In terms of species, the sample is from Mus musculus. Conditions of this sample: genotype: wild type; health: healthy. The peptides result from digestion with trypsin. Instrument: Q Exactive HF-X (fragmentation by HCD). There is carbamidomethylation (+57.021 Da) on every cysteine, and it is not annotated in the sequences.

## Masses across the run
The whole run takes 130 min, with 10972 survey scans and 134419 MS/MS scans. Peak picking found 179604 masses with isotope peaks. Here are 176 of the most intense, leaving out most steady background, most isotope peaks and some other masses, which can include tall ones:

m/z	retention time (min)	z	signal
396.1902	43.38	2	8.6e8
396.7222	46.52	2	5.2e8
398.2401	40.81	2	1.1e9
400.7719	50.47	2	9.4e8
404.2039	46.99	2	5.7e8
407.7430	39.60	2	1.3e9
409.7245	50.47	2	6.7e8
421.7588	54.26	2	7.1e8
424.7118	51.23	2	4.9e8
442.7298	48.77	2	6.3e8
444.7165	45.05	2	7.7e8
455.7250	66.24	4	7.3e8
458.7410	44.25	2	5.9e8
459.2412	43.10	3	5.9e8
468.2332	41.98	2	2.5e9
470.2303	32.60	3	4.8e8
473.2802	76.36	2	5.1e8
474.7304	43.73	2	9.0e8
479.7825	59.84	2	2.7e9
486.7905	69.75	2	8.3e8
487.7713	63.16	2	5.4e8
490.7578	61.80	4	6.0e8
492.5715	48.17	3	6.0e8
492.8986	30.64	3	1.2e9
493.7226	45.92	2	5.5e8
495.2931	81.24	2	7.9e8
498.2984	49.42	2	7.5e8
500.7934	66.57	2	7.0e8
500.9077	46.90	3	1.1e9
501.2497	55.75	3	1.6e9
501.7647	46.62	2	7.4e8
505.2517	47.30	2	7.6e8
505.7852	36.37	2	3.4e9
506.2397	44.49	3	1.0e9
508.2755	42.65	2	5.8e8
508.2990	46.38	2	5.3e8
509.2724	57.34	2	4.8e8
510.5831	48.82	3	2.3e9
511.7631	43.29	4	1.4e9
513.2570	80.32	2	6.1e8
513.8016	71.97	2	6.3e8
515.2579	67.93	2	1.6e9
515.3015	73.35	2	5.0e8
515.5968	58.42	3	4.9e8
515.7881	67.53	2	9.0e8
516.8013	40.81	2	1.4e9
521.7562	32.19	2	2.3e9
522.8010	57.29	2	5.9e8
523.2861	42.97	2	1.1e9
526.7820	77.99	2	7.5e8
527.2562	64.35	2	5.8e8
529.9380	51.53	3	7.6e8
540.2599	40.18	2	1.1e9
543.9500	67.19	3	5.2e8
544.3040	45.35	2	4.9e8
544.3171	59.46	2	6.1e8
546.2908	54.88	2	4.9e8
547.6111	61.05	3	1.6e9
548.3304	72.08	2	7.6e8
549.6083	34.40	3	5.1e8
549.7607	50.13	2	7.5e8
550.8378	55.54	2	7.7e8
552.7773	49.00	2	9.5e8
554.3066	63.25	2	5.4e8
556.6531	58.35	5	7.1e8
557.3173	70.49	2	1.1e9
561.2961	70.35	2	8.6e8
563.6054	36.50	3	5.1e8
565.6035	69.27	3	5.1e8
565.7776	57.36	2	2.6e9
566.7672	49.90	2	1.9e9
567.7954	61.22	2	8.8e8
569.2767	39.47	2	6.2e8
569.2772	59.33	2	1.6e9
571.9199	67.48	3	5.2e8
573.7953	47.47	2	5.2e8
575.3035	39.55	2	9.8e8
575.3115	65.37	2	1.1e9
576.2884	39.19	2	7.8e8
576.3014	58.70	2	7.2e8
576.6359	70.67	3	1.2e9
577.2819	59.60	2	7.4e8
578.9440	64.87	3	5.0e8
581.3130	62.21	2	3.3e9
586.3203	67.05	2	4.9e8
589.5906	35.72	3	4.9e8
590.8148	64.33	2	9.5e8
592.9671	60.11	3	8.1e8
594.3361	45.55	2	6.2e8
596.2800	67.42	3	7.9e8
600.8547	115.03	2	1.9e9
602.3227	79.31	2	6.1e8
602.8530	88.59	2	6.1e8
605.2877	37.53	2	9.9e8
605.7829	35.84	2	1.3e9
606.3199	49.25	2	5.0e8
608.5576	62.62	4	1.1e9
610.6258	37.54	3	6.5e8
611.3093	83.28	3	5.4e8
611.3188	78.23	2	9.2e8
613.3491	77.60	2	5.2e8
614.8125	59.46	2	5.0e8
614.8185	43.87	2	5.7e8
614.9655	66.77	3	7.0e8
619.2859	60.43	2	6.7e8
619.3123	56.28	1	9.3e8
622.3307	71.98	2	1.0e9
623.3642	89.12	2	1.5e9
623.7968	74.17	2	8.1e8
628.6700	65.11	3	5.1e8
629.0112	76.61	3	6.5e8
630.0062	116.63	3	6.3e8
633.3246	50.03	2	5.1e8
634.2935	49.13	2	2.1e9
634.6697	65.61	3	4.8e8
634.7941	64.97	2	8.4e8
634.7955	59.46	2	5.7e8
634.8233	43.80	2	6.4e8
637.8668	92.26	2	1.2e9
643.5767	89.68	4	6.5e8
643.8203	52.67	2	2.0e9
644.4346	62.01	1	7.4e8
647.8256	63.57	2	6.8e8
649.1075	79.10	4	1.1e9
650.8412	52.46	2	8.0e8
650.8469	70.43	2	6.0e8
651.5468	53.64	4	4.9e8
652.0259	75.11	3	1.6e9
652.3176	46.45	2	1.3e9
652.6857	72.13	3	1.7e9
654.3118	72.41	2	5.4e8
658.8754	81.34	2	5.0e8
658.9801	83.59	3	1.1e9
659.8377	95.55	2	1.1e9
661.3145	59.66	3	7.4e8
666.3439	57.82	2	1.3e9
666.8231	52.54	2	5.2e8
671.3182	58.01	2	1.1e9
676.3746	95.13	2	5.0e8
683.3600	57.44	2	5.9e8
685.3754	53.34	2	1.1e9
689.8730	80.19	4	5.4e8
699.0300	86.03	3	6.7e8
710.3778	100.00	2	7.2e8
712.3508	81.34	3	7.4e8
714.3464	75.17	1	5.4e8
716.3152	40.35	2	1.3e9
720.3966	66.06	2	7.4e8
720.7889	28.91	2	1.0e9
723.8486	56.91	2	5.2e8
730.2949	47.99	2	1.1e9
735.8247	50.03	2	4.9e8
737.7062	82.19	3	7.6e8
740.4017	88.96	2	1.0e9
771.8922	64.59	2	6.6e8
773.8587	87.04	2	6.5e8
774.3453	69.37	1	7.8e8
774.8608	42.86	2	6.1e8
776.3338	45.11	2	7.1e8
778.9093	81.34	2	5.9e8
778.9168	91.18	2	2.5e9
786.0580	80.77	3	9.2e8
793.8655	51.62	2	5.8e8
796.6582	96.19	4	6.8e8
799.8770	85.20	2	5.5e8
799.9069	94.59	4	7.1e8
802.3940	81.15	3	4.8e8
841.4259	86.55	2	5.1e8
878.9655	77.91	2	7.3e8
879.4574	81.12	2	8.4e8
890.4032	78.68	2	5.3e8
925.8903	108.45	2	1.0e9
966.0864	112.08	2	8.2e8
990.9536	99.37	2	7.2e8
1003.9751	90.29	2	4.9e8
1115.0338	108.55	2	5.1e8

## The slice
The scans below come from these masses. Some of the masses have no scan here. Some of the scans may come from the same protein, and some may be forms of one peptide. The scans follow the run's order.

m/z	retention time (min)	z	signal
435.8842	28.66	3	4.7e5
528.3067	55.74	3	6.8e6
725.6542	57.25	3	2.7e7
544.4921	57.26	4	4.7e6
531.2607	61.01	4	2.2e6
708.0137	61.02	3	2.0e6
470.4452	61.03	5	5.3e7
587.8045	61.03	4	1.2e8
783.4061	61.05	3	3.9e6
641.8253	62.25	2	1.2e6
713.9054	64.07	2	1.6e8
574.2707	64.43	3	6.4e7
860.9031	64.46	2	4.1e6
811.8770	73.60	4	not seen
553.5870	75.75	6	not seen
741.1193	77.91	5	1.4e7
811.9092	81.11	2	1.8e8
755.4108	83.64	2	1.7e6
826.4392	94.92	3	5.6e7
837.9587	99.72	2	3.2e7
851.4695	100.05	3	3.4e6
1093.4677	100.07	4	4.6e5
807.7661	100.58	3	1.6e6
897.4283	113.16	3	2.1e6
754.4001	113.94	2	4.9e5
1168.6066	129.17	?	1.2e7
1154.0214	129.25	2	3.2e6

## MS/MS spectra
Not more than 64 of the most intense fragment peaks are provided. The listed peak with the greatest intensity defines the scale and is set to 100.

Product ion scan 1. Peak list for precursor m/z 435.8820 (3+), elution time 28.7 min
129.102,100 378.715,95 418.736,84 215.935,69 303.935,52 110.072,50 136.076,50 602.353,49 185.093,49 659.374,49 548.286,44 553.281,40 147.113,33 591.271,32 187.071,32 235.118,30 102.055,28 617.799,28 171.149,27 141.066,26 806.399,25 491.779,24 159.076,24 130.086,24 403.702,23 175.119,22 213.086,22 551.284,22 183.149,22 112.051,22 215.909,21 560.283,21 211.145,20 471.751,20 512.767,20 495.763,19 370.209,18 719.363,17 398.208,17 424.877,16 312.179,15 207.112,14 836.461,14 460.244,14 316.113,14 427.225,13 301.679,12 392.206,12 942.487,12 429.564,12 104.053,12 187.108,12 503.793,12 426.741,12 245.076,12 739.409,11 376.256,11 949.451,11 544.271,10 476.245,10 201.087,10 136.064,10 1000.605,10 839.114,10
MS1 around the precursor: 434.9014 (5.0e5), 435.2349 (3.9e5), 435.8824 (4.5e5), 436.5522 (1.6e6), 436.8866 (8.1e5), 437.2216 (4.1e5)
What each peak is:
175.119,y1 +R
476.245,y4 +TAE
591.271,y5 +D
719.363,y6 +K
806.399,y7 +S
403.702,y7^2+
460.244,y8^2+ +L
495.763,y9^2+ +A
560.283,y10^2+ +E
617.799,y11^2+ +D
187.071,b2 +AD
316.113,b3 +E
551.284,y10-H2O^2+
159.076,a2
102.055,imm(E)
Candidates, best first:
  ADEALSKDTAER 0.99
Source protein: DNA mismatch repair protein Msh6 (Msh6, P54276)

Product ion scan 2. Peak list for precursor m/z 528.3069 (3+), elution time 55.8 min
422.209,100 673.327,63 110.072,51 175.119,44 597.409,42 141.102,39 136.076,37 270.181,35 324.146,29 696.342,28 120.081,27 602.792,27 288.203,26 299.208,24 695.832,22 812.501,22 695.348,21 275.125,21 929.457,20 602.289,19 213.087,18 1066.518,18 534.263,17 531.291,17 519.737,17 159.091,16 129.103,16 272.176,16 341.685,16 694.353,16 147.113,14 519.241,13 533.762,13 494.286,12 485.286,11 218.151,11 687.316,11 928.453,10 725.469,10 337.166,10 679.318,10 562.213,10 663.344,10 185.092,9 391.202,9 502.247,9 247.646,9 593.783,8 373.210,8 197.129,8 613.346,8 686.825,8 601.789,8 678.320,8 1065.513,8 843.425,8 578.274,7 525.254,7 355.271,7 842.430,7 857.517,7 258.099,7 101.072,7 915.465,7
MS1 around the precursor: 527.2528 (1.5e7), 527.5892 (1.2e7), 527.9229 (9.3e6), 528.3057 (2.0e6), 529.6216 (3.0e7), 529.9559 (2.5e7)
What each peak is:
175.119,y1 +R
288.203,y2 +L
597.409,y5 +PVL
299.208,y5^2+
725.469,y7 +GA
812.501,y8 +S
485.286,b4
613.346,b5 +Q
915.465,b9
341.685,b6-H2O^2+
101.072,imm(Q)
Candidates, best first:
  RLSQQSASGAPVLLR 0.99
Source protein: Persulfide dioxygenase ETHE1, mitochondrial (Ethe1, Q9DCM0)

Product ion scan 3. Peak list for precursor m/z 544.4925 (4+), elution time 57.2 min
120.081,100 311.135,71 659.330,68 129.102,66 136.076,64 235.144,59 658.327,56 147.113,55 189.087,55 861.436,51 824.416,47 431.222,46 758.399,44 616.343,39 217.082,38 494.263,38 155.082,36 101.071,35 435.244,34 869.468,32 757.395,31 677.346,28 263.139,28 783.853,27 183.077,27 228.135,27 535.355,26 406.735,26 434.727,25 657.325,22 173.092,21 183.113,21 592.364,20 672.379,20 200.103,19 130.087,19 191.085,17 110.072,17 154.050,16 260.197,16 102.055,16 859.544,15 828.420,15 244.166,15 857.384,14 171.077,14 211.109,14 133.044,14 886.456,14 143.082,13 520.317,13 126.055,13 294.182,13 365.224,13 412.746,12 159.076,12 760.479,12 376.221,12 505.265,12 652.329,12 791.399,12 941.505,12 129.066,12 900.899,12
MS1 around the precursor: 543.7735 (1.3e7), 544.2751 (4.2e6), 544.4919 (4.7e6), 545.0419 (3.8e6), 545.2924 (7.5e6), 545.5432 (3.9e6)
What each peak is:
147.113,y1 +K
376.221,y4 +ASA
505.265,y5 +E
652.329,y6 +F
783.853,y14^2+
857.384,y15^2+ +F
900.899,y16^2+ +S
217.082,b2 +SE
129.102,y1-H2O
130.087,y1-NH3
189.087,a2
102.055,imm(E)
110.072,imm(H)
120.081,imm(F)
136.076,imm(Y)
Candidates, best first:
  SEASSFSASHHMTYFEASAK 0.90
Source protein: Ras-related protein R-Ras (Rras, P10833)

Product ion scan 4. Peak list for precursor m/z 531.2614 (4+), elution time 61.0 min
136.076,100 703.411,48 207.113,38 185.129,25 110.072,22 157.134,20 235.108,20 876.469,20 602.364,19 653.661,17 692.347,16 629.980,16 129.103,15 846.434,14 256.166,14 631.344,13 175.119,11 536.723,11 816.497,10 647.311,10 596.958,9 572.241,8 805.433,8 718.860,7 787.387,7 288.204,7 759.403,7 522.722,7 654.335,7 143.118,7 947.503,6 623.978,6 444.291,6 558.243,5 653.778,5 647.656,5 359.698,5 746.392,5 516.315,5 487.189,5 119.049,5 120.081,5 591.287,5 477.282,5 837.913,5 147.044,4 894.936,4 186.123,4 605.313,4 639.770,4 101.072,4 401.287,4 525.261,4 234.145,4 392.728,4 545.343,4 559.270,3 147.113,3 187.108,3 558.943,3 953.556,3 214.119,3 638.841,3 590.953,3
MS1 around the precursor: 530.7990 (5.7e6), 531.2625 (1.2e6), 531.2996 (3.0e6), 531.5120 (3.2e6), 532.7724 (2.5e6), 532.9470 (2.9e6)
What each peak is:
175.119,y1 +R
288.204,y2 +L
444.291,y4 +GV
545.343,y5 +T
602.364,y6 +G
703.411,y7 +T
816.497,y8 +I
953.556,y9 +H
477.282,y9^2+
638.841,y12^2+ +HAD
718.860,y13^2+ +C
787.387,y14^2+ +H
525.261,y14^3+
837.913,y15^2+ +T
558.943,y15^3+
894.936,y16^2+ +N
596.958,y16^3+
629.980,y17^3+ +V
653.661,y18^3+ +A
235.108,b2 +YA
653.778,b11^2+
207.113,a2
186.123,internal VN-CO
214.119,internal VN
110.072,imm(H)
136.076,imm(Y)
Candidates, best first:
  YAVNTHCHADHITGTGVLR 0.99
Source protein: Persulfide dioxygenase ETHE1, mitochondrial (Ethe1, Q9DCM0)

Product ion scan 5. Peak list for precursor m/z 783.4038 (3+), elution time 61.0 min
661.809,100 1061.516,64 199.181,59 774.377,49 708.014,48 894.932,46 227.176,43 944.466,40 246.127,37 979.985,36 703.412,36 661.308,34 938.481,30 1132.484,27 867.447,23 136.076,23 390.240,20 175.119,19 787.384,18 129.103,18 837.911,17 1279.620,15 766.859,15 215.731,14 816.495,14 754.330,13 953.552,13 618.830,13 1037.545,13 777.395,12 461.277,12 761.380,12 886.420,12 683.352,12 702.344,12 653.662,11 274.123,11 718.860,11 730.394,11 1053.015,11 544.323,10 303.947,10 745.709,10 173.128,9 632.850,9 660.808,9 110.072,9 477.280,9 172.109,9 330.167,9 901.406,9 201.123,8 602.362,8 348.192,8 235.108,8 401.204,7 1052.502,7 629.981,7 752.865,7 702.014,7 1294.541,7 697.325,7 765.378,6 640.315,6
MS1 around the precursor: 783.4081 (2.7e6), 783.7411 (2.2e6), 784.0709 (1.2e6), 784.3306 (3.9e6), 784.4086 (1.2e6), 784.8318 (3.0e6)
Against scan 4, the neutral mass is about 226.17 Da heavier. Recurring here: that scan's y8, y9, y9^2+, y13^2+, y14^2+, y15^2+, y16^2+ and y18^3+. Shifted by that mass, divided by the ion's charge: scan 4's b2 to 461.277 (b4 here), b11^2+ to 766.859 (b13^2+ here).
What each peak is:
175.119,y1 +R
602.362,y6
703.412,y7 +T
816.495,y8 +I
953.552,y9 +H
477.280,y9^2+
718.860,y13^2+
787.384,y14^2+ +H
837.911,y15^2+ +T
894.932,y16^2+ +N
944.466,y17^2+ +V
979.985,y18^2+ +A
653.662,y18^3+
1061.516,y19^2+ +Y
708.014,y19^3+
745.709,y20^3+ +L
227.176,b2 +LL
390.240,b3 +Y
461.277,b4 +A
766.859,b13^2+
886.420,y16-NH3^2+
1052.502,y19-H2O^2+
199.181,a2
777.395,precursor-H2O^3+
235.108,internal YA
348.192,internal LYA
110.072,imm(H)
136.076,imm(Y)
Candidates, best first:
  LLYAVNTHCHADHITGTGVLR 0.99
Source protein: Persulfide dioxygenase ETHE1, mitochondrial (Ethe1, Q9DCM0)

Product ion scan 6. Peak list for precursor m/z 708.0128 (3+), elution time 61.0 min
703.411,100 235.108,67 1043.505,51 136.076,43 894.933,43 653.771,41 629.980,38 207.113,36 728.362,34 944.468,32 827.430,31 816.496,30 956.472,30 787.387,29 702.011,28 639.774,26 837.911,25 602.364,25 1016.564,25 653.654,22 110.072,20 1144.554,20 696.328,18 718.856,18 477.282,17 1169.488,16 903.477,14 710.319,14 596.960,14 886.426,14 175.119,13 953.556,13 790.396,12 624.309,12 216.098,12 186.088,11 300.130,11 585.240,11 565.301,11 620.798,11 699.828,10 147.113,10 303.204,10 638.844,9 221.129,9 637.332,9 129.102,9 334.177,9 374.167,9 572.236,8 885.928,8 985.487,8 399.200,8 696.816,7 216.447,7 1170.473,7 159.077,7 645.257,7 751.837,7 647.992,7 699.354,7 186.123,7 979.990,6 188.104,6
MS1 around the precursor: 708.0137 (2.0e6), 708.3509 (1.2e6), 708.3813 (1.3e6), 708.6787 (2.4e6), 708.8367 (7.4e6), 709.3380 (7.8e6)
Same neutral mass as scan 4, at another charge and at about the same time. The peaks in common include that scan's y9^2+, y12^2+, y13^2+, y14^2+, y15^2+, y16^2+, y16^3+ and y17^3+.
What each peak is:
175.119,y1 +R
602.364,y6
703.411,y7 +T
816.496,y8 +I
953.556,y9 +H
477.282,y9^2+
638.844,y12^2+ +HAD
718.856,y13^2+ +C
787.387,y14^2+ +H
837.911,y15^2+ +T
894.933,y16^2+ +N
596.960,y16^3+
944.468,y17^2+ +V
629.980,y17^3+
979.990,y18^2+ +A
235.108,b2 +YA
334.177,b3 +V
1169.488,b10
585.240,b10^2+
653.771,b11^2+ +H
710.319,b12^2+ +I
885.928,y16-H2O^2+
886.426,y16-NH3^2+
645.257,b11-NH3^2+
751.837,b13-H2O^2+
207.113,a2
702.011,precursor-H2O^3+
159.077,internal TG
188.104,internal NT-CO
216.098,internal NT
110.072,imm(H)
136.076,imm(Y)
Candidates, best first:
  YAVNTHCHADHITGTGVLR 0.99
Source protein: Persulfide dioxygenase ETHE1, mitochondrial (Ethe1, Q9DCM0)

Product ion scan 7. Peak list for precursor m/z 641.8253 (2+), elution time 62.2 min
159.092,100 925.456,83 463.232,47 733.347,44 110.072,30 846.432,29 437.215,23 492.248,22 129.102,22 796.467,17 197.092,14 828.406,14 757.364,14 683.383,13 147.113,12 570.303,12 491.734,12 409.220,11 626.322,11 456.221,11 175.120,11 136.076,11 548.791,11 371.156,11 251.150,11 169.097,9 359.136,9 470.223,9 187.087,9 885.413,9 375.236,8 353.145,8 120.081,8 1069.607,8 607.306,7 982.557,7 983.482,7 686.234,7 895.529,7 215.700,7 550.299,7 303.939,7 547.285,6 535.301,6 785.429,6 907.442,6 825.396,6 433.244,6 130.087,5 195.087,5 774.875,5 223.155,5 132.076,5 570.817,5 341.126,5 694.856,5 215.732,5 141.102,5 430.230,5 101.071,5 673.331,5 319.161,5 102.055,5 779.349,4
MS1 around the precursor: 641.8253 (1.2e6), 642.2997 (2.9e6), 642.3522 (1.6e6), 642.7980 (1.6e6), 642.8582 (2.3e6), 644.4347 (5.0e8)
What each peak is:
175.120,y1 +R
375.236,y3 +SI
547.285,y5 +GD
733.347,y7 +GE
846.432,y8 +I
492.248,y9^2+ +H
548.791,y10^2+ +L
437.215,b4
550.299,b5 +I
409.220,a4
102.055,imm(E)
110.072,imm(H)
Candidates, best first:
  ADLHIGEGDSIR 0.99
Source protein: Persulfide dioxygenase ETHE1, mitochondrial (Ethe1, Q9DCM0)

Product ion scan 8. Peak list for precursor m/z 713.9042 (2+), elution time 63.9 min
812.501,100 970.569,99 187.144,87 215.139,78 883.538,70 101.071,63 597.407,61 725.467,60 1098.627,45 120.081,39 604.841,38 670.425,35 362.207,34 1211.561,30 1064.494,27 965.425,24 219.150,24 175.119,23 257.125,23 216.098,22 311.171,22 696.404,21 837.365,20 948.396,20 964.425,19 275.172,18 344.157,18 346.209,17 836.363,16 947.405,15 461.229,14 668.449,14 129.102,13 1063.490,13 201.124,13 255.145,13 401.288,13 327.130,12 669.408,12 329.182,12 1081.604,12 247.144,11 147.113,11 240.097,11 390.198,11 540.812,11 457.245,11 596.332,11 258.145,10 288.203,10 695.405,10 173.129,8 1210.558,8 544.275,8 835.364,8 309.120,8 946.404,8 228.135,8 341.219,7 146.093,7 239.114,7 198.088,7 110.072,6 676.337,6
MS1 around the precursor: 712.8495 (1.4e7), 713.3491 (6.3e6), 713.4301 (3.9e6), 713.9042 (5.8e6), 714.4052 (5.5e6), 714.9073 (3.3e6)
Against scan 2, the neutral mass is about 156.11 Da lighter. Shared peaks include scan 2's y1, y2, y5, y7 and y8. Moved by the same mass: scan 2's b4 to 329.182 (b3 here), b5 to 457.245 (b4 here).
What each peak is:
175.119,y1 +R
288.203,y2 +L
401.288,y3 +L
597.407,y5 +PV
668.449,y6 +A
725.467,y7 +G
812.501,y8 +S
883.538,y9 +A
970.569,y10 +S
1098.627,y11 +Q
201.124,b2 +LS
329.182,b3 +Q
457.245,b4 +Q
544.275,b5 +S
1081.604,y11-NH3
540.812,y11-H2O^2+
604.841,y12-H2O^2+
311.171,b3-H2O
173.129,a2
198.088,internal SQ-H2O
216.098,internal SQ
257.125,internal QQ
344.157,internal SQQ
101.071,imm(Q)
Candidates, best first:
  LSQQSASGAPVLLR 0.99
Source protein: Persulfide dioxygenase ETHE1, mitochondrial (Ethe1, Q9DCM0)

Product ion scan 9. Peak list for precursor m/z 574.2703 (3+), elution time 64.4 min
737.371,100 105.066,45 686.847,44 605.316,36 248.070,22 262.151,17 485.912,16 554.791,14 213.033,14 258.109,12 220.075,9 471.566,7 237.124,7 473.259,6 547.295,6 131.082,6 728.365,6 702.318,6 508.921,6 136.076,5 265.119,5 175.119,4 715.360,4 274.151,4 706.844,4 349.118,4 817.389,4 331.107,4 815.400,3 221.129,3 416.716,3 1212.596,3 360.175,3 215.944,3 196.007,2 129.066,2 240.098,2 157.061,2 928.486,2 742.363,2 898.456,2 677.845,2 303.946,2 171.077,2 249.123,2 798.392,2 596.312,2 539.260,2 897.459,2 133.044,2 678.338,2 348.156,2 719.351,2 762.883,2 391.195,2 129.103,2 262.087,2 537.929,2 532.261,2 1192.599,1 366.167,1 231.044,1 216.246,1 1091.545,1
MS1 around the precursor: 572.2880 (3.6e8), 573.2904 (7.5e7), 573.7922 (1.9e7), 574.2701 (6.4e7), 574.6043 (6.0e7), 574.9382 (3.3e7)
What each peak is:
175.119,y1 +R
262.151,y2 +S
391.195,y3 +E
547.295,y4 +R
274.151,y4^2+
719.351,y6 +GD
360.175,y6^2+
416.716,y7^2+ +L
473.259,y8^2+ +L
554.791,y9^2+ +Y
605.316,y10^2+ +T
686.847,y11^2+ +Y
737.371,y12^2+ +T
817.389,y13^2+ +C
248.070,b2 +SC
349.118,b3 +T
702.318,y6-NH3
815.400,y7-NH3
928.486,y8-NH3
1091.545,y9-NH3
1192.599,y10-NH3
596.312,y10-H2O^2+
677.845,y11-H2O^2+
678.338,y11-NH3^2+
728.365,y12-H2O^2+
331.107,b3-H2O
220.075,a2
237.124,internal TY-CO
262.087,internal CT
265.119,internal TY
348.156,internal TYT-H2O
366.167,internal TYT
133.044,imm(C(cam))
136.076,imm(Y)
Candidates, best first:
  SCTYTYLLGDRESR 0.99
Source protein: Persulfide dioxygenase ETHE1, mitochondrial (Ethe1, Q9DCM0)

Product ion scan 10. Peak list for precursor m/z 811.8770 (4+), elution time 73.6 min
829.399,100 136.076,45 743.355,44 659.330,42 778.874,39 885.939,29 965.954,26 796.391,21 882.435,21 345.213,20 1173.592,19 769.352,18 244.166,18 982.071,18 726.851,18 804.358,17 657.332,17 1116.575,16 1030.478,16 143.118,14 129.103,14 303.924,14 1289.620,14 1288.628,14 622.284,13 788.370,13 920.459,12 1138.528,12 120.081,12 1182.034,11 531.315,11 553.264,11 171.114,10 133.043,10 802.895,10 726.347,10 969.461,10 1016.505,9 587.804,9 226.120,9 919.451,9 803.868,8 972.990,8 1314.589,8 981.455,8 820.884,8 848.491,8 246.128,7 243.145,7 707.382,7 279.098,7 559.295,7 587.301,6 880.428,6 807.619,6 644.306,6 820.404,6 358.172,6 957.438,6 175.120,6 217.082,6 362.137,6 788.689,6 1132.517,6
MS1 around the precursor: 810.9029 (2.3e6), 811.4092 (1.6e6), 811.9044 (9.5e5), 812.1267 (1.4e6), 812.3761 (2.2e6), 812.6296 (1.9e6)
What each peak is:
175.120,y1 +R
659.330,y5
796.391,y6 +H
657.332,y10^2+
743.355,y12^2+ +GD
778.874,y13^2+ +A
829.399,y14^2+ +T
553.264,y14^3+
885.939,y15^2+ +I
965.954,y16^2+ +C
644.306,y16^3+
1030.478,y17^2+ +E
1182.034,y20^2+ +SSE
243.145,b2 +NK
358.172,b3 +D
622.284,b5 +TY
769.352,b6 +F
882.435,b7 +L
969.461,b8 +S
1314.589,b11 +SEE
820.884,y14-NH3^2+
957.438,y16-NH3^2+
226.120,b2-NH3
807.619,precursor-NH3^4+
217.082,internal DT
120.081,imm(F)
133.043,imm(C(cam))
136.076,imm(Y)
Candidates, best first:
  NKDTYFLSSEECITAGDFQNKHPNICR 0.99
Source protein: Nuclear protein localization protein 4 homolog (Nploc4, P60670)

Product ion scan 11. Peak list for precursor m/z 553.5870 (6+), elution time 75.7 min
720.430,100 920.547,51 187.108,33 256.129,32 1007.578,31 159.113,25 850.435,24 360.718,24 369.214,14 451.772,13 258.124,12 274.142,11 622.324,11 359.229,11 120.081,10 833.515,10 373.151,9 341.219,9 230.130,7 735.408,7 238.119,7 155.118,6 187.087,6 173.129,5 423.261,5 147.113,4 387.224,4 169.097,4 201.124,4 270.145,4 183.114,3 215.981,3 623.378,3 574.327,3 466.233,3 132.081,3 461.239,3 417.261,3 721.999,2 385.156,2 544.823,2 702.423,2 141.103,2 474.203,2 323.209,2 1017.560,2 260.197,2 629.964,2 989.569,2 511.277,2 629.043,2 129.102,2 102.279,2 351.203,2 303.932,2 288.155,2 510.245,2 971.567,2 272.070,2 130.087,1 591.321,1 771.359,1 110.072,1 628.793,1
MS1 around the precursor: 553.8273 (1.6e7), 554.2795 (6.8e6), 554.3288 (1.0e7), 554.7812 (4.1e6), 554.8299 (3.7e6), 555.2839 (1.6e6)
What each peak is:
511.277,y4
629.964,y15^3+
721.999,y17^3+ +FE
474.203,b4
272.070,b2-H2O
385.156,b3-H2O
110.072,imm(H)
120.081,imm(F)
Candidates, best first:
  ECLAPFSGGSFFEHEGRPLCENHFHAQR 0.60
  anything else 0.40
Source protein: Transforming growth factor beta-1-induced transcript 1 protein (Tgfb1i1, Q62219), if the peptide is right
Another precursor seems to contribute: VSSLPTVYLK, 2+, precursor 553.83. Ions: y1 147.113, b2 187.108, y2 260.197, b3 274.142, b4 387.224, y3 423.261, y5 623.378, y6 720.430, y7 833.515, y8 920.547, y9 1007.578

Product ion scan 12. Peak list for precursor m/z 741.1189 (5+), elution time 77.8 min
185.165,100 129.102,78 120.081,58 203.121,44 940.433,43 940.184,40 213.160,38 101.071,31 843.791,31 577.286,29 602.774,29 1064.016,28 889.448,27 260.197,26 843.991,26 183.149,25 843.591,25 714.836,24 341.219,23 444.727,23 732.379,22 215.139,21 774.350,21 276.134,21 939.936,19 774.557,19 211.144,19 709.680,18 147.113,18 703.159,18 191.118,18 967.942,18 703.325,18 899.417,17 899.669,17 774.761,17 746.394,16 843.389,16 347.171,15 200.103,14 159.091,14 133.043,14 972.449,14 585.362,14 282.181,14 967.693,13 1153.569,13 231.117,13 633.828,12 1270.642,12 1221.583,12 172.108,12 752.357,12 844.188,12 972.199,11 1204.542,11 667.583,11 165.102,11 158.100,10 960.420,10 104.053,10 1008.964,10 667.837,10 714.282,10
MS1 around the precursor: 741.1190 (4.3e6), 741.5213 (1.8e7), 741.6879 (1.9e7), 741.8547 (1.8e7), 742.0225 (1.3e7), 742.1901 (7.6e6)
What each peak is:
774.350,y6
960.420,y8 +GE
1204.542,y10 +PF
602.774,y10^2+
231.117,b2 +MV
203.121,a2
104.053,imm(M)
120.081,imm(F)
133.043,imm(C(cam))
159.091,imm(W)
Candidates, best first:
  MVTALGTHWHPEHFCCVSCGEPFGEEGFHER with an M+1 precursor 0.60
  anything else 0.40
Source protein: Transforming growth factor beta-1-induced transcript 1 protein (Tgfb1i1, Q62219), if the peptide is right

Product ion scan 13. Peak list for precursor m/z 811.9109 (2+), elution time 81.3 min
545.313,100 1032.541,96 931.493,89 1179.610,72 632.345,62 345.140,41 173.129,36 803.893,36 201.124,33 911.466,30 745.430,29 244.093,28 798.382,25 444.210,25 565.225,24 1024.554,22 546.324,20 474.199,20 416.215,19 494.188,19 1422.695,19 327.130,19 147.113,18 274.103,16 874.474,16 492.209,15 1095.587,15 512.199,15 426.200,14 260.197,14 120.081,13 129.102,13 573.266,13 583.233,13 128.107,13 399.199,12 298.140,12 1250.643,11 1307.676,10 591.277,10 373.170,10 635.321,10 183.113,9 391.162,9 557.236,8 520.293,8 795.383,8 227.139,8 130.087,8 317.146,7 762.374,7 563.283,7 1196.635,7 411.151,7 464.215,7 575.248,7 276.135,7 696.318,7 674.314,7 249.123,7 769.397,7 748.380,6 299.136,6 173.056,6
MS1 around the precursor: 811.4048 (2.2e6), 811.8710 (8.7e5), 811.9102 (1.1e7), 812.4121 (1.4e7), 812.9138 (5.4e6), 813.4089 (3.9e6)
What each peak is:
1032.541,y9
1179.610,y10 +F
1307.676,y11 +Q
444.210,b4
591.277,b5 +F
298.140,b3-H2O
426.200,b4-H2O
573.266,b5-H2O
416.215,a4
563.283,a5
120.081,imm(F)
Candidates, best first:
  ESVQFAQSNLTKDR 0.60
  anything else 0.40
Source protein: Potassium voltage-gated channel subfamily KQT member 5 (Kcnq5, Q9JK45), if the peptide is right

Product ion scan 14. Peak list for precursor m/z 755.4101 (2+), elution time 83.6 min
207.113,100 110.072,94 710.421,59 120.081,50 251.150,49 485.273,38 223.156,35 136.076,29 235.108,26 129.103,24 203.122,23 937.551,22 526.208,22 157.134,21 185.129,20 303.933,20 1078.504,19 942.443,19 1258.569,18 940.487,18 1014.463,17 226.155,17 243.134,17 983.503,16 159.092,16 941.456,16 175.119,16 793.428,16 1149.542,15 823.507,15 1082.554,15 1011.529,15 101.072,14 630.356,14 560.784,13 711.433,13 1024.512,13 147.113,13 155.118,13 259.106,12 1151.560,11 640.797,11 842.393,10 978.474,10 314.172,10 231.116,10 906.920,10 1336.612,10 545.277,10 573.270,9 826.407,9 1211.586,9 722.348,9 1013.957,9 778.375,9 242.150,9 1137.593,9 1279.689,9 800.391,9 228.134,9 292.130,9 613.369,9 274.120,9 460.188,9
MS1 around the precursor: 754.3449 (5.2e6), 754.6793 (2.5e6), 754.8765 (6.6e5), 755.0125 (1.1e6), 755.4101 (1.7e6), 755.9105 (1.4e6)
What each peak is:
485.273,y4
613.369,y5 +K
710.421,y6 +P
823.507,y7 +L
937.551,y8 +N
1279.689,y11 +DNL
231.116,b2 +VM
460.188,b4 +DN
573.270,b5 +L
800.391,b7 +NL
242.150,y2-H2O
243.134,y2-NH3
203.122,a2
545.277,a5
101.072,imm(Q)
Candidates, best first:
  VMDNLNLPKPQQI 0.99
Source protein: Persulfide dioxygenase ETHE1, mitochondrial (Ethe1, Q9DCM0)

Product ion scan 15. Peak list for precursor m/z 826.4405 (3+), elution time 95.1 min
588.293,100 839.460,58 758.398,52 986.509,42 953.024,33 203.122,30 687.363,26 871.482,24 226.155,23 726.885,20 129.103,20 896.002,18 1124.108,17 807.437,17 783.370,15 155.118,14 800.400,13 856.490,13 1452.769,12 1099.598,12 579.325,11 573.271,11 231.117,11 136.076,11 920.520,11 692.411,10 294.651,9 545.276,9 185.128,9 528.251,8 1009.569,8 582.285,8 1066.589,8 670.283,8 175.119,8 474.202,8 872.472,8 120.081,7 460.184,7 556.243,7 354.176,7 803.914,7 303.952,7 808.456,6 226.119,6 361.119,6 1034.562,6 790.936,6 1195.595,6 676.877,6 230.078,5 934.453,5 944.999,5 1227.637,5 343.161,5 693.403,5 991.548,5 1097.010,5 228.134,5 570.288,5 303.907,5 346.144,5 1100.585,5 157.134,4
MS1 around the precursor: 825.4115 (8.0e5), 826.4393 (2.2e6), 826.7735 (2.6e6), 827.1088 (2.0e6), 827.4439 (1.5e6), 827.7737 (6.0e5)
Against scan 14, this peptide measures about 967.49 Da heavier. The peaks in common include scan 14's b2, b4, b5 and b7. Shifted by that mass: that scan's y4 to 1452.769 (y13 here).
What each peak is:
175.119,y1 +R
588.293,y5
294.651,y5^2+
687.363,y6 +V
758.398,y7 +A
871.482,y8 +I
986.509,y9 +D
1099.598,y10 +I
1452.769,y13 +PQQ
726.885,y13^2+
790.936,y14^2+ +K
839.460,y15^2+ +P
896.002,y16^2+ +L
953.024,y17^2+ +N
1009.569,y18^2+ +L
1066.589,y19^2+ +N
1124.108,y20^2+ +D
231.117,b2 +VM
346.144,b3 +D
460.184,b4 +N
573.271,b5 +L
800.400,b7 +NL
803.914,b14^2+
556.243,b5-NH3
670.283,b6-NH3
783.370,b7-NH3
203.122,a2
545.276,a5
157.134,internal IA-CO
185.128,internal IA
226.119,internal PQ
226.155,internal PK
228.134,internal NL
230.078,internal DN
343.161,internal DNL
354.176,internal PQQ
361.119,internal MDN
474.202,internal MDNL
579.325,internal PKPQQ
582.285,internal PQQID
692.411,internal PKPQQI
Candidates, best first:
  VMDNLNLPKPQQIDIAVPANMR 0.99
Source protein: Persulfide dioxygenase ETHE1, mitochondrial (Ethe1, Q9DCM0)

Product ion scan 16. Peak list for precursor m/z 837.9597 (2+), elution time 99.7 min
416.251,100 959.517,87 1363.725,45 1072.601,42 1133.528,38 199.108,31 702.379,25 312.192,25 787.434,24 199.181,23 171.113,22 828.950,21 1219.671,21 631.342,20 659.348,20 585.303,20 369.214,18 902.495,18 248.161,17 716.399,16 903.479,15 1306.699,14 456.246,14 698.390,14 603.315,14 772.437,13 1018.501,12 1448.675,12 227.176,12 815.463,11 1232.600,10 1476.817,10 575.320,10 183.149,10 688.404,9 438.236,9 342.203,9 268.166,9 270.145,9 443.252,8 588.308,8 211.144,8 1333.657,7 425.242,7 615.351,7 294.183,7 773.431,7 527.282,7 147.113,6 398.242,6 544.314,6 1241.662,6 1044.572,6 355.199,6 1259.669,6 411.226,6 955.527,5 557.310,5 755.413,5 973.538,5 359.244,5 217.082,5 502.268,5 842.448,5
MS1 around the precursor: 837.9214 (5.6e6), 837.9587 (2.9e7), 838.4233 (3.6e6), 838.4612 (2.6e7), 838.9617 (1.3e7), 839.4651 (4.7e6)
What each peak is:
147.113,y1 +K
248.161,y2 +T
416.251,y4 +PA
544.314,y5 +Q
631.342,y6 +S
702.379,y7 +A
815.463,y8 +L
902.495,y9 +S
959.517,y10 +G
1072.601,y11 +L
1219.671,y12 +F
1306.699,y13 +S
1363.725,y14 +G
1476.817,y15 +I
787.434,y16^2+ +P
199.108,b2 +TP
312.192,b3 +I
369.214,b4 +G
456.246,b5 +S
603.315,b6 +F
716.399,b7 +L
973.538,b10 +GSL
1044.572,b11 +A
1259.669,b13 +SQ
398.242,y4-H2O
527.282,y5-NH3
294.183,b3-H2O
438.236,b5-H2O
585.303,b6-H2O
698.390,b7-H2O
755.413,b8-H2O
842.448,b9-H2O
955.527,b10-H2O
1241.662,b13-H2O
171.113,a2
575.320,a6
688.404,a7
828.950,precursor-H2O^2+
183.149,internal PI-CO
211.144,internal PI
268.166,internal PIG
270.145,internal PAT
355.199,internal PIGS
502.268,internal PIGSF
615.351,internal PIGSFL
Candidates, best first:
  TPIGSFLGSLASQPATK 0.99
Source protein: Acetyl-CoA acetyltransferase, mitochondrial (Acat1, Q8QZT1)
Another precursor seems to contribute: LLDTVDDMLANDIAR, 2+, precursor 837.92. Ions: b2 227.176, b3 342.203, y3 359.244, b4 443.252, y5 588.308, y6 659.348, y7 772.437, y8 903.479, y9 1018.501, y10 1133.528, y11 1232.600, y13 1448.675

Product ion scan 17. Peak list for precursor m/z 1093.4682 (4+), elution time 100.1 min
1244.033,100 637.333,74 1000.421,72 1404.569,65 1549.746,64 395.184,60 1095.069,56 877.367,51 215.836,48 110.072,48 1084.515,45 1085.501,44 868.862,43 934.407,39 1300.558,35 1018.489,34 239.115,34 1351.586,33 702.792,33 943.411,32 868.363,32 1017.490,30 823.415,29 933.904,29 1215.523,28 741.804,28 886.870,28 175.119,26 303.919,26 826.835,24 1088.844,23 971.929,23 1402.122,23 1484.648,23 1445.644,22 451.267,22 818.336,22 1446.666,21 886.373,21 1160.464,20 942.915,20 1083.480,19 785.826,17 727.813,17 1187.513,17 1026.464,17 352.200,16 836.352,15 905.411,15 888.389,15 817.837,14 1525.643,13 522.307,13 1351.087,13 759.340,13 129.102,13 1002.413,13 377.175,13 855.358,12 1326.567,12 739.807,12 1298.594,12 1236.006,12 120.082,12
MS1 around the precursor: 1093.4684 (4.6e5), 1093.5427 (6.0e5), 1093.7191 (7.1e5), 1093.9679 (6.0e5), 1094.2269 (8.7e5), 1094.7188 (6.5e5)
What each peak is:
175.119,y1 +R
1000.421,y7
1160.464,y8 +C
1404.569,y10 +PF
702.792,y10^2+
888.389,y14^2+
1215.523,y20^2+
1244.033,y21^2+ +G
1300.558,y22^2+ +L
1351.087,y23^2+ +T
395.184,b3 +AWH
905.411,b7
1018.489,b8 +L
741.804,b12^2+
886.373,b15^2+ +STT
942.915,b16^2+ +L
377.175,b3-H2O
826.835,b14-H2O^2+
877.367,b15-H2O^2+
933.904,b16-H2O^2+
110.072,imm(H)
120.082,imm(F)
886.870,b15^2+ isotope
934.407,b16-H2O^2+ isotope
943.411,b16^2+ isotope
1351.586,y23^2+ isotope
Candidates, best first:
  AWHPEHFLCSGCSTTLGGSSFFEKDGAPFCPECYFER 0.90
Source protein: Transforming growth factor beta-1-induced transcript 1 protein (Tgfb1i1, Q62219)

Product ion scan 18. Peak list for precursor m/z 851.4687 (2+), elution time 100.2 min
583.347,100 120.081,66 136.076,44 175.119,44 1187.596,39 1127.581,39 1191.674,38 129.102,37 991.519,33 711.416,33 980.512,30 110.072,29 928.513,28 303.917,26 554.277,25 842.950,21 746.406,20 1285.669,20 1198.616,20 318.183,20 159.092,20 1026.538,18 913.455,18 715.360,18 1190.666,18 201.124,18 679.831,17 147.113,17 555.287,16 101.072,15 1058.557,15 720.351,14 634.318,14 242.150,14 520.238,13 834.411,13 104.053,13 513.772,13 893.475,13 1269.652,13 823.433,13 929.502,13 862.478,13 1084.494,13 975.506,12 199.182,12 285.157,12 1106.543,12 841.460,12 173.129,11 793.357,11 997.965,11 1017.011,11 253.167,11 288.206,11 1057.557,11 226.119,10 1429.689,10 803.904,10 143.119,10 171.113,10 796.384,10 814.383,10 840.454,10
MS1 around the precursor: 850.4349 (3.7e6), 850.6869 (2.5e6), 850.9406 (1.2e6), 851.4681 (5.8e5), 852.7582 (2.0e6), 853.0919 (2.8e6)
What each peak is:
175.119,y1 +R
862.478,y7
991.519,y8 +E
1106.543,y9 +D
711.416,b6
840.454,b7 +E
1058.557,b9 +AF
1187.596,b10 +E
253.167,b2-NH3
823.433,b7-NH3
893.475,b8-H2O
842.950,precursor-NH3^2+
101.072,imm(Q)
120.081,imm(F)
Candidates, best first:
  LRLNVDEAFEQLVR 0.90
Source protein: Ras-related protein R-Ras (Rras, P10833)

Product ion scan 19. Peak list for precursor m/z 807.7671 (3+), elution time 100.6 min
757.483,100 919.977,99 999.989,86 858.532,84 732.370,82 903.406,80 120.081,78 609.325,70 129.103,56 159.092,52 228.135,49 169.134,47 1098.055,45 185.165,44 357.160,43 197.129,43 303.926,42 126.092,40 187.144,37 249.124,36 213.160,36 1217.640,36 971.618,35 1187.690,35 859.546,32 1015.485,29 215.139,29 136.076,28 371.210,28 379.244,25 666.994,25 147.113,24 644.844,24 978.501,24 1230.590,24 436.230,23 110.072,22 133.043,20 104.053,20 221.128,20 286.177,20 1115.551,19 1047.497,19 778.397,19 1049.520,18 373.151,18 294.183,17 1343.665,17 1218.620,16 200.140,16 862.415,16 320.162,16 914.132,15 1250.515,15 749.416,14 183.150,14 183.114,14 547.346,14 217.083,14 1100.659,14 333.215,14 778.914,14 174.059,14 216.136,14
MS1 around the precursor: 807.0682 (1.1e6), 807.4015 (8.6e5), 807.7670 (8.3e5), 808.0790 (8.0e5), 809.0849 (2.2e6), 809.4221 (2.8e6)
What each peak is:
147.113,y1 +K
333.215,y3 +SV
547.346,y5 +TI
757.483,y7 +PI
379.244,y7^2+
858.532,y8 +T
971.618,y9 +I
1100.659,y10 +E
1187.690,y11 +S
216.136,b2 +SK
129.103,y1-H2O
215.139,y4-NH3^2+
373.151,internal AWD
120.081,imm(F)
159.092,imm(W)
Candidates, best first:
  SKEAWDAGK(carb)FASEITPITISVK 0.35
  anything else 0.65
Source protein: Acetyl-CoA acetyltransferase, mitochondrial (Acat1, Q8QZT1), if the peptide is right

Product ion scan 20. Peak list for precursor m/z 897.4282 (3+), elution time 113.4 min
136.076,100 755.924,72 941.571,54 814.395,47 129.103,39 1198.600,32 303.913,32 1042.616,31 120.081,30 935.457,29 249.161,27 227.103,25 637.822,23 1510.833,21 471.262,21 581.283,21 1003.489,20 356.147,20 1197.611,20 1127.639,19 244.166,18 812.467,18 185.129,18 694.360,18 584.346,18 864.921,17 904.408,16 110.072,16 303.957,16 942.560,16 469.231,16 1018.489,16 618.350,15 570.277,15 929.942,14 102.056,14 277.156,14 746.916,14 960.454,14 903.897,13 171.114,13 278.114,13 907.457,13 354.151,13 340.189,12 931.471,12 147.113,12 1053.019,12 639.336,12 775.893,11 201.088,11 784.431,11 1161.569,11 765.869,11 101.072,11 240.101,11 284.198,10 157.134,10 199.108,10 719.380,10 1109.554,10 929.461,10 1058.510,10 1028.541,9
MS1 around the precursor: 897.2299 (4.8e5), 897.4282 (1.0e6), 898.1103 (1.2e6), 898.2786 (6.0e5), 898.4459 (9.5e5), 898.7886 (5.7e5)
What each peak is:
147.113,y1 +K
249.161,b4^2+
584.346,b5 +S
784.431,b7 +EA
1018.489,b18^2+
129.103,y1-H2O
101.072,a1
102.056,imm(E)
110.072,imm(H)
120.081,imm(F)
136.076,imm(Y)
Candidates, best first:
  QVLRSEASSFSASHHM(ox)TYFEASAK with an M+3 precursor 0.50
  anything else 0.50
Source protein: Ras-related protein R-Ras (Rras, P10833), if the peptide is right

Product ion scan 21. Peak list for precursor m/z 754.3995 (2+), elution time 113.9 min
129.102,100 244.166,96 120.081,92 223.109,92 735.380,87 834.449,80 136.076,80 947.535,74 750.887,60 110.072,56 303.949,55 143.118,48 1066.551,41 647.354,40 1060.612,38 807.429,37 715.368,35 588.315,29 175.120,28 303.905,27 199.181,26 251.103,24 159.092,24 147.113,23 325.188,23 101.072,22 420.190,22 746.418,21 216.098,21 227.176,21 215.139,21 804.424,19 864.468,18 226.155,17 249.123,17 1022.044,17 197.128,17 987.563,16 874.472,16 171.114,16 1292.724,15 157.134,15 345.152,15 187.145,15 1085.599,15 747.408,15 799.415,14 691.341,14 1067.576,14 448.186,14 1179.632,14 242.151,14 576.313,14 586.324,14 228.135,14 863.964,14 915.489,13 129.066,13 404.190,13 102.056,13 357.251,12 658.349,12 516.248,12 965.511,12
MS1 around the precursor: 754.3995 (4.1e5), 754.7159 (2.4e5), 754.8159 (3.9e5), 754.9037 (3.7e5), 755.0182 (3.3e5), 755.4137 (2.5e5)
What each peak is:
175.120,y1 +R
404.190,y3 +ND
588.315,y5 +AI
735.380,y6 +F
834.449,y7 +V
947.535,y8 +L
1060.612,y9 +L
129.066,b2 +AG
448.186,b5 +N(deam)GF
101.072,a2
216.098,a3
420.190,a5
120.081,imm(F)
Candidates, best first:
  AGN(deam)GFLLVFAINDR 0.95
Source protein: Ras-related protein R-Ras (Rras, P10833)

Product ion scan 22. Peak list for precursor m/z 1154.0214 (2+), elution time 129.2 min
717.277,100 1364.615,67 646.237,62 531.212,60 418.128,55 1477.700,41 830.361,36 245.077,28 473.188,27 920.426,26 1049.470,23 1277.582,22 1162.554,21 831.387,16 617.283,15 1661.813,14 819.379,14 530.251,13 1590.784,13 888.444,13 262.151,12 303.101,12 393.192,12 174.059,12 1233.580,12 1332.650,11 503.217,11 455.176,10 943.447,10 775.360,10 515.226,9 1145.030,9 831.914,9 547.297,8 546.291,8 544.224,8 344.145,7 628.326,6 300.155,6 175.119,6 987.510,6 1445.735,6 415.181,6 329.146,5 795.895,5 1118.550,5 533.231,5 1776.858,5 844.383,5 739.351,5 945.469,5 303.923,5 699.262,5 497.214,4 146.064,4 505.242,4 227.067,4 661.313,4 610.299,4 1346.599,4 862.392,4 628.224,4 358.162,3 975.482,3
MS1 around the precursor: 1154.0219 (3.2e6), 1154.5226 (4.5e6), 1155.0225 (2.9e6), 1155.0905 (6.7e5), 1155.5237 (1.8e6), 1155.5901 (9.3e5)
What each peak is:
175.119,y1 +R
262.151,y2 +S
393.192,y3 +M
530.251,y4 +H
617.283,y5 +S
819.379,y7 +TT
920.426,y8 +T
1049.470,y9 +E
1162.554,y10 +L
1277.582,y11 +D
1364.615,y12 +S
1477.700,y13 +L
739.351,y13^2+
1590.784,y14 +L
795.895,y14^2+
1661.813,y15 +A
1776.858,y16 +D
945.469,y17^2+ +L
174.059,b1 +(ac)-M
303.101,b2 +E
418.128,b3 +D
531.212,b4 +L
646.237,b5 +D
717.277,b6 +A
830.361,b7 +L
943.447,b8 +L
1346.599,y12-H2O
628.224,b5-H2O
699.262,b6-H2O
146.064,a1
503.217,a4
1145.030,precursor-H2O^2+
227.067,internal ED-H2O
245.077,internal ED
300.155,internal LDA
344.145,internal DLD
358.162,internal EDL
415.181,internal DLDA
473.188,internal EDLD
Candidates, best first:
  (ac)-MEDLDALLSDLETTTSHMSR 0.90
Source protein: Transforming growth factor beta-1-induced transcript 1 protein (Tgfb1i1, Q62219)

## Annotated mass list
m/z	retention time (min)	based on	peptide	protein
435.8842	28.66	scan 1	ADEALSKDTAER	Msh6
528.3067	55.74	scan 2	RLSQQSASGAPVLLR	Ethe1
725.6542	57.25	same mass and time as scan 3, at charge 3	SEASSFSASHHMTYFEASAK	Rras
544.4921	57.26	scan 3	SEASSFSASHHMTYFEASAK	Rras
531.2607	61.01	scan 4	YAVNTHCHADHITGTGVLR	Ethe1
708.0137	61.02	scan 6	YAVNTHCHADHITGTGVLR	Ethe1
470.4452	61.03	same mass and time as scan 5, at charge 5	LLYAVNTHCHADHITGTGVLR	Ethe1
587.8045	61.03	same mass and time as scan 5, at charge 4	LLYAVNTHCHADHITGTGVLR	Ethe1
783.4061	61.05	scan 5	LLYAVNTHCHADHITGTGVLR	Ethe1
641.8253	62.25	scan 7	ADLHIGEGDSIR	Ethe1
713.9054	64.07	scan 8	LSQQSASGAPVLLR	Ethe1
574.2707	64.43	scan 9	SCTYTYLLGDRESR	Ethe1
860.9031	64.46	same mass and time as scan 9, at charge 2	SCTYTYLLGDRESR	Ethe1
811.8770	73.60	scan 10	NKDTYFLSSEECITAGDFQNKHPNICR	Nploc4
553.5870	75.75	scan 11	ECLAPFSGGSFFEHEGRPLCENHFHAQR (uncertain)	Tgfb1i1, if the peptide is right
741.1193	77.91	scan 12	MVTALGTHWHPEHFCCVSCGEPFGEEGFHER with an M+1 precursor (uncertain)	Tgfb1i1, if the peptide is right
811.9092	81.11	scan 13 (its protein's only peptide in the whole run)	ESVQFAQSNLTKDR (uncertain)	Kcnq5, if the peptide is right (rests on one peptide)
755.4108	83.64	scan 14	VMDNLNLPKPQQI	Ethe1
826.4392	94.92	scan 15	VMDNLNLPKPQQIDIAVPANMR	Ethe1
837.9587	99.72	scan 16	TPIGSFLGSLASQPATK	Acat1
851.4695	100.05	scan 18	LRLNVDEAFEQLVR	Rras
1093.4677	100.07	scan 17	AWHPEHFLCSGCSTTLGGSSFFEKDGAPFCPECYFER	Tgfb1i1
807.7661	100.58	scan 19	SKEAWDAGK(carb)FASEITPITISVK (only a guess)	Acat1, if the peptide is right
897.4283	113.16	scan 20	QVLRSEASSFSASHHM(ox)TYFEASAK with an M+3 precursor (only a guess)	Rras, if the peptide is right
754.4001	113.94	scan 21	AGN(deam)GFLLVFAINDR	Rras
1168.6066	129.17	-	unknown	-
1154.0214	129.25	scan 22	(ac)-MEDLDALLSDLETTTSHMSR	Tgfb1i1

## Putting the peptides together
- Scans 2, 4, 5, 6, 7, 8, 9, 14 and 15: 8 peptides of Persulfide dioxygenase ETHE1, mitochondrial (Ethe1, Q9DCM0). These scans cover residues 12-26, 33-46, 72-92, 110-121 and 225-246 of its 254 residues.
- Scans 3, 18 and 21: 3 peptides of Ras-related protein R-Ras (Rras, P10833). These scans cover residues 100-113 and 155-188 of its 218 residues. Scan 20 may belong here too.
- Scans 17 and 22: 2 peptides of Transforming growth factor beta-1-induced transcript 1 protein (Tgfb1i1, Q62219). These scans cover residues 1-20 and 246-282 of its 461 residues. Scans 11 and 12 may belong here too.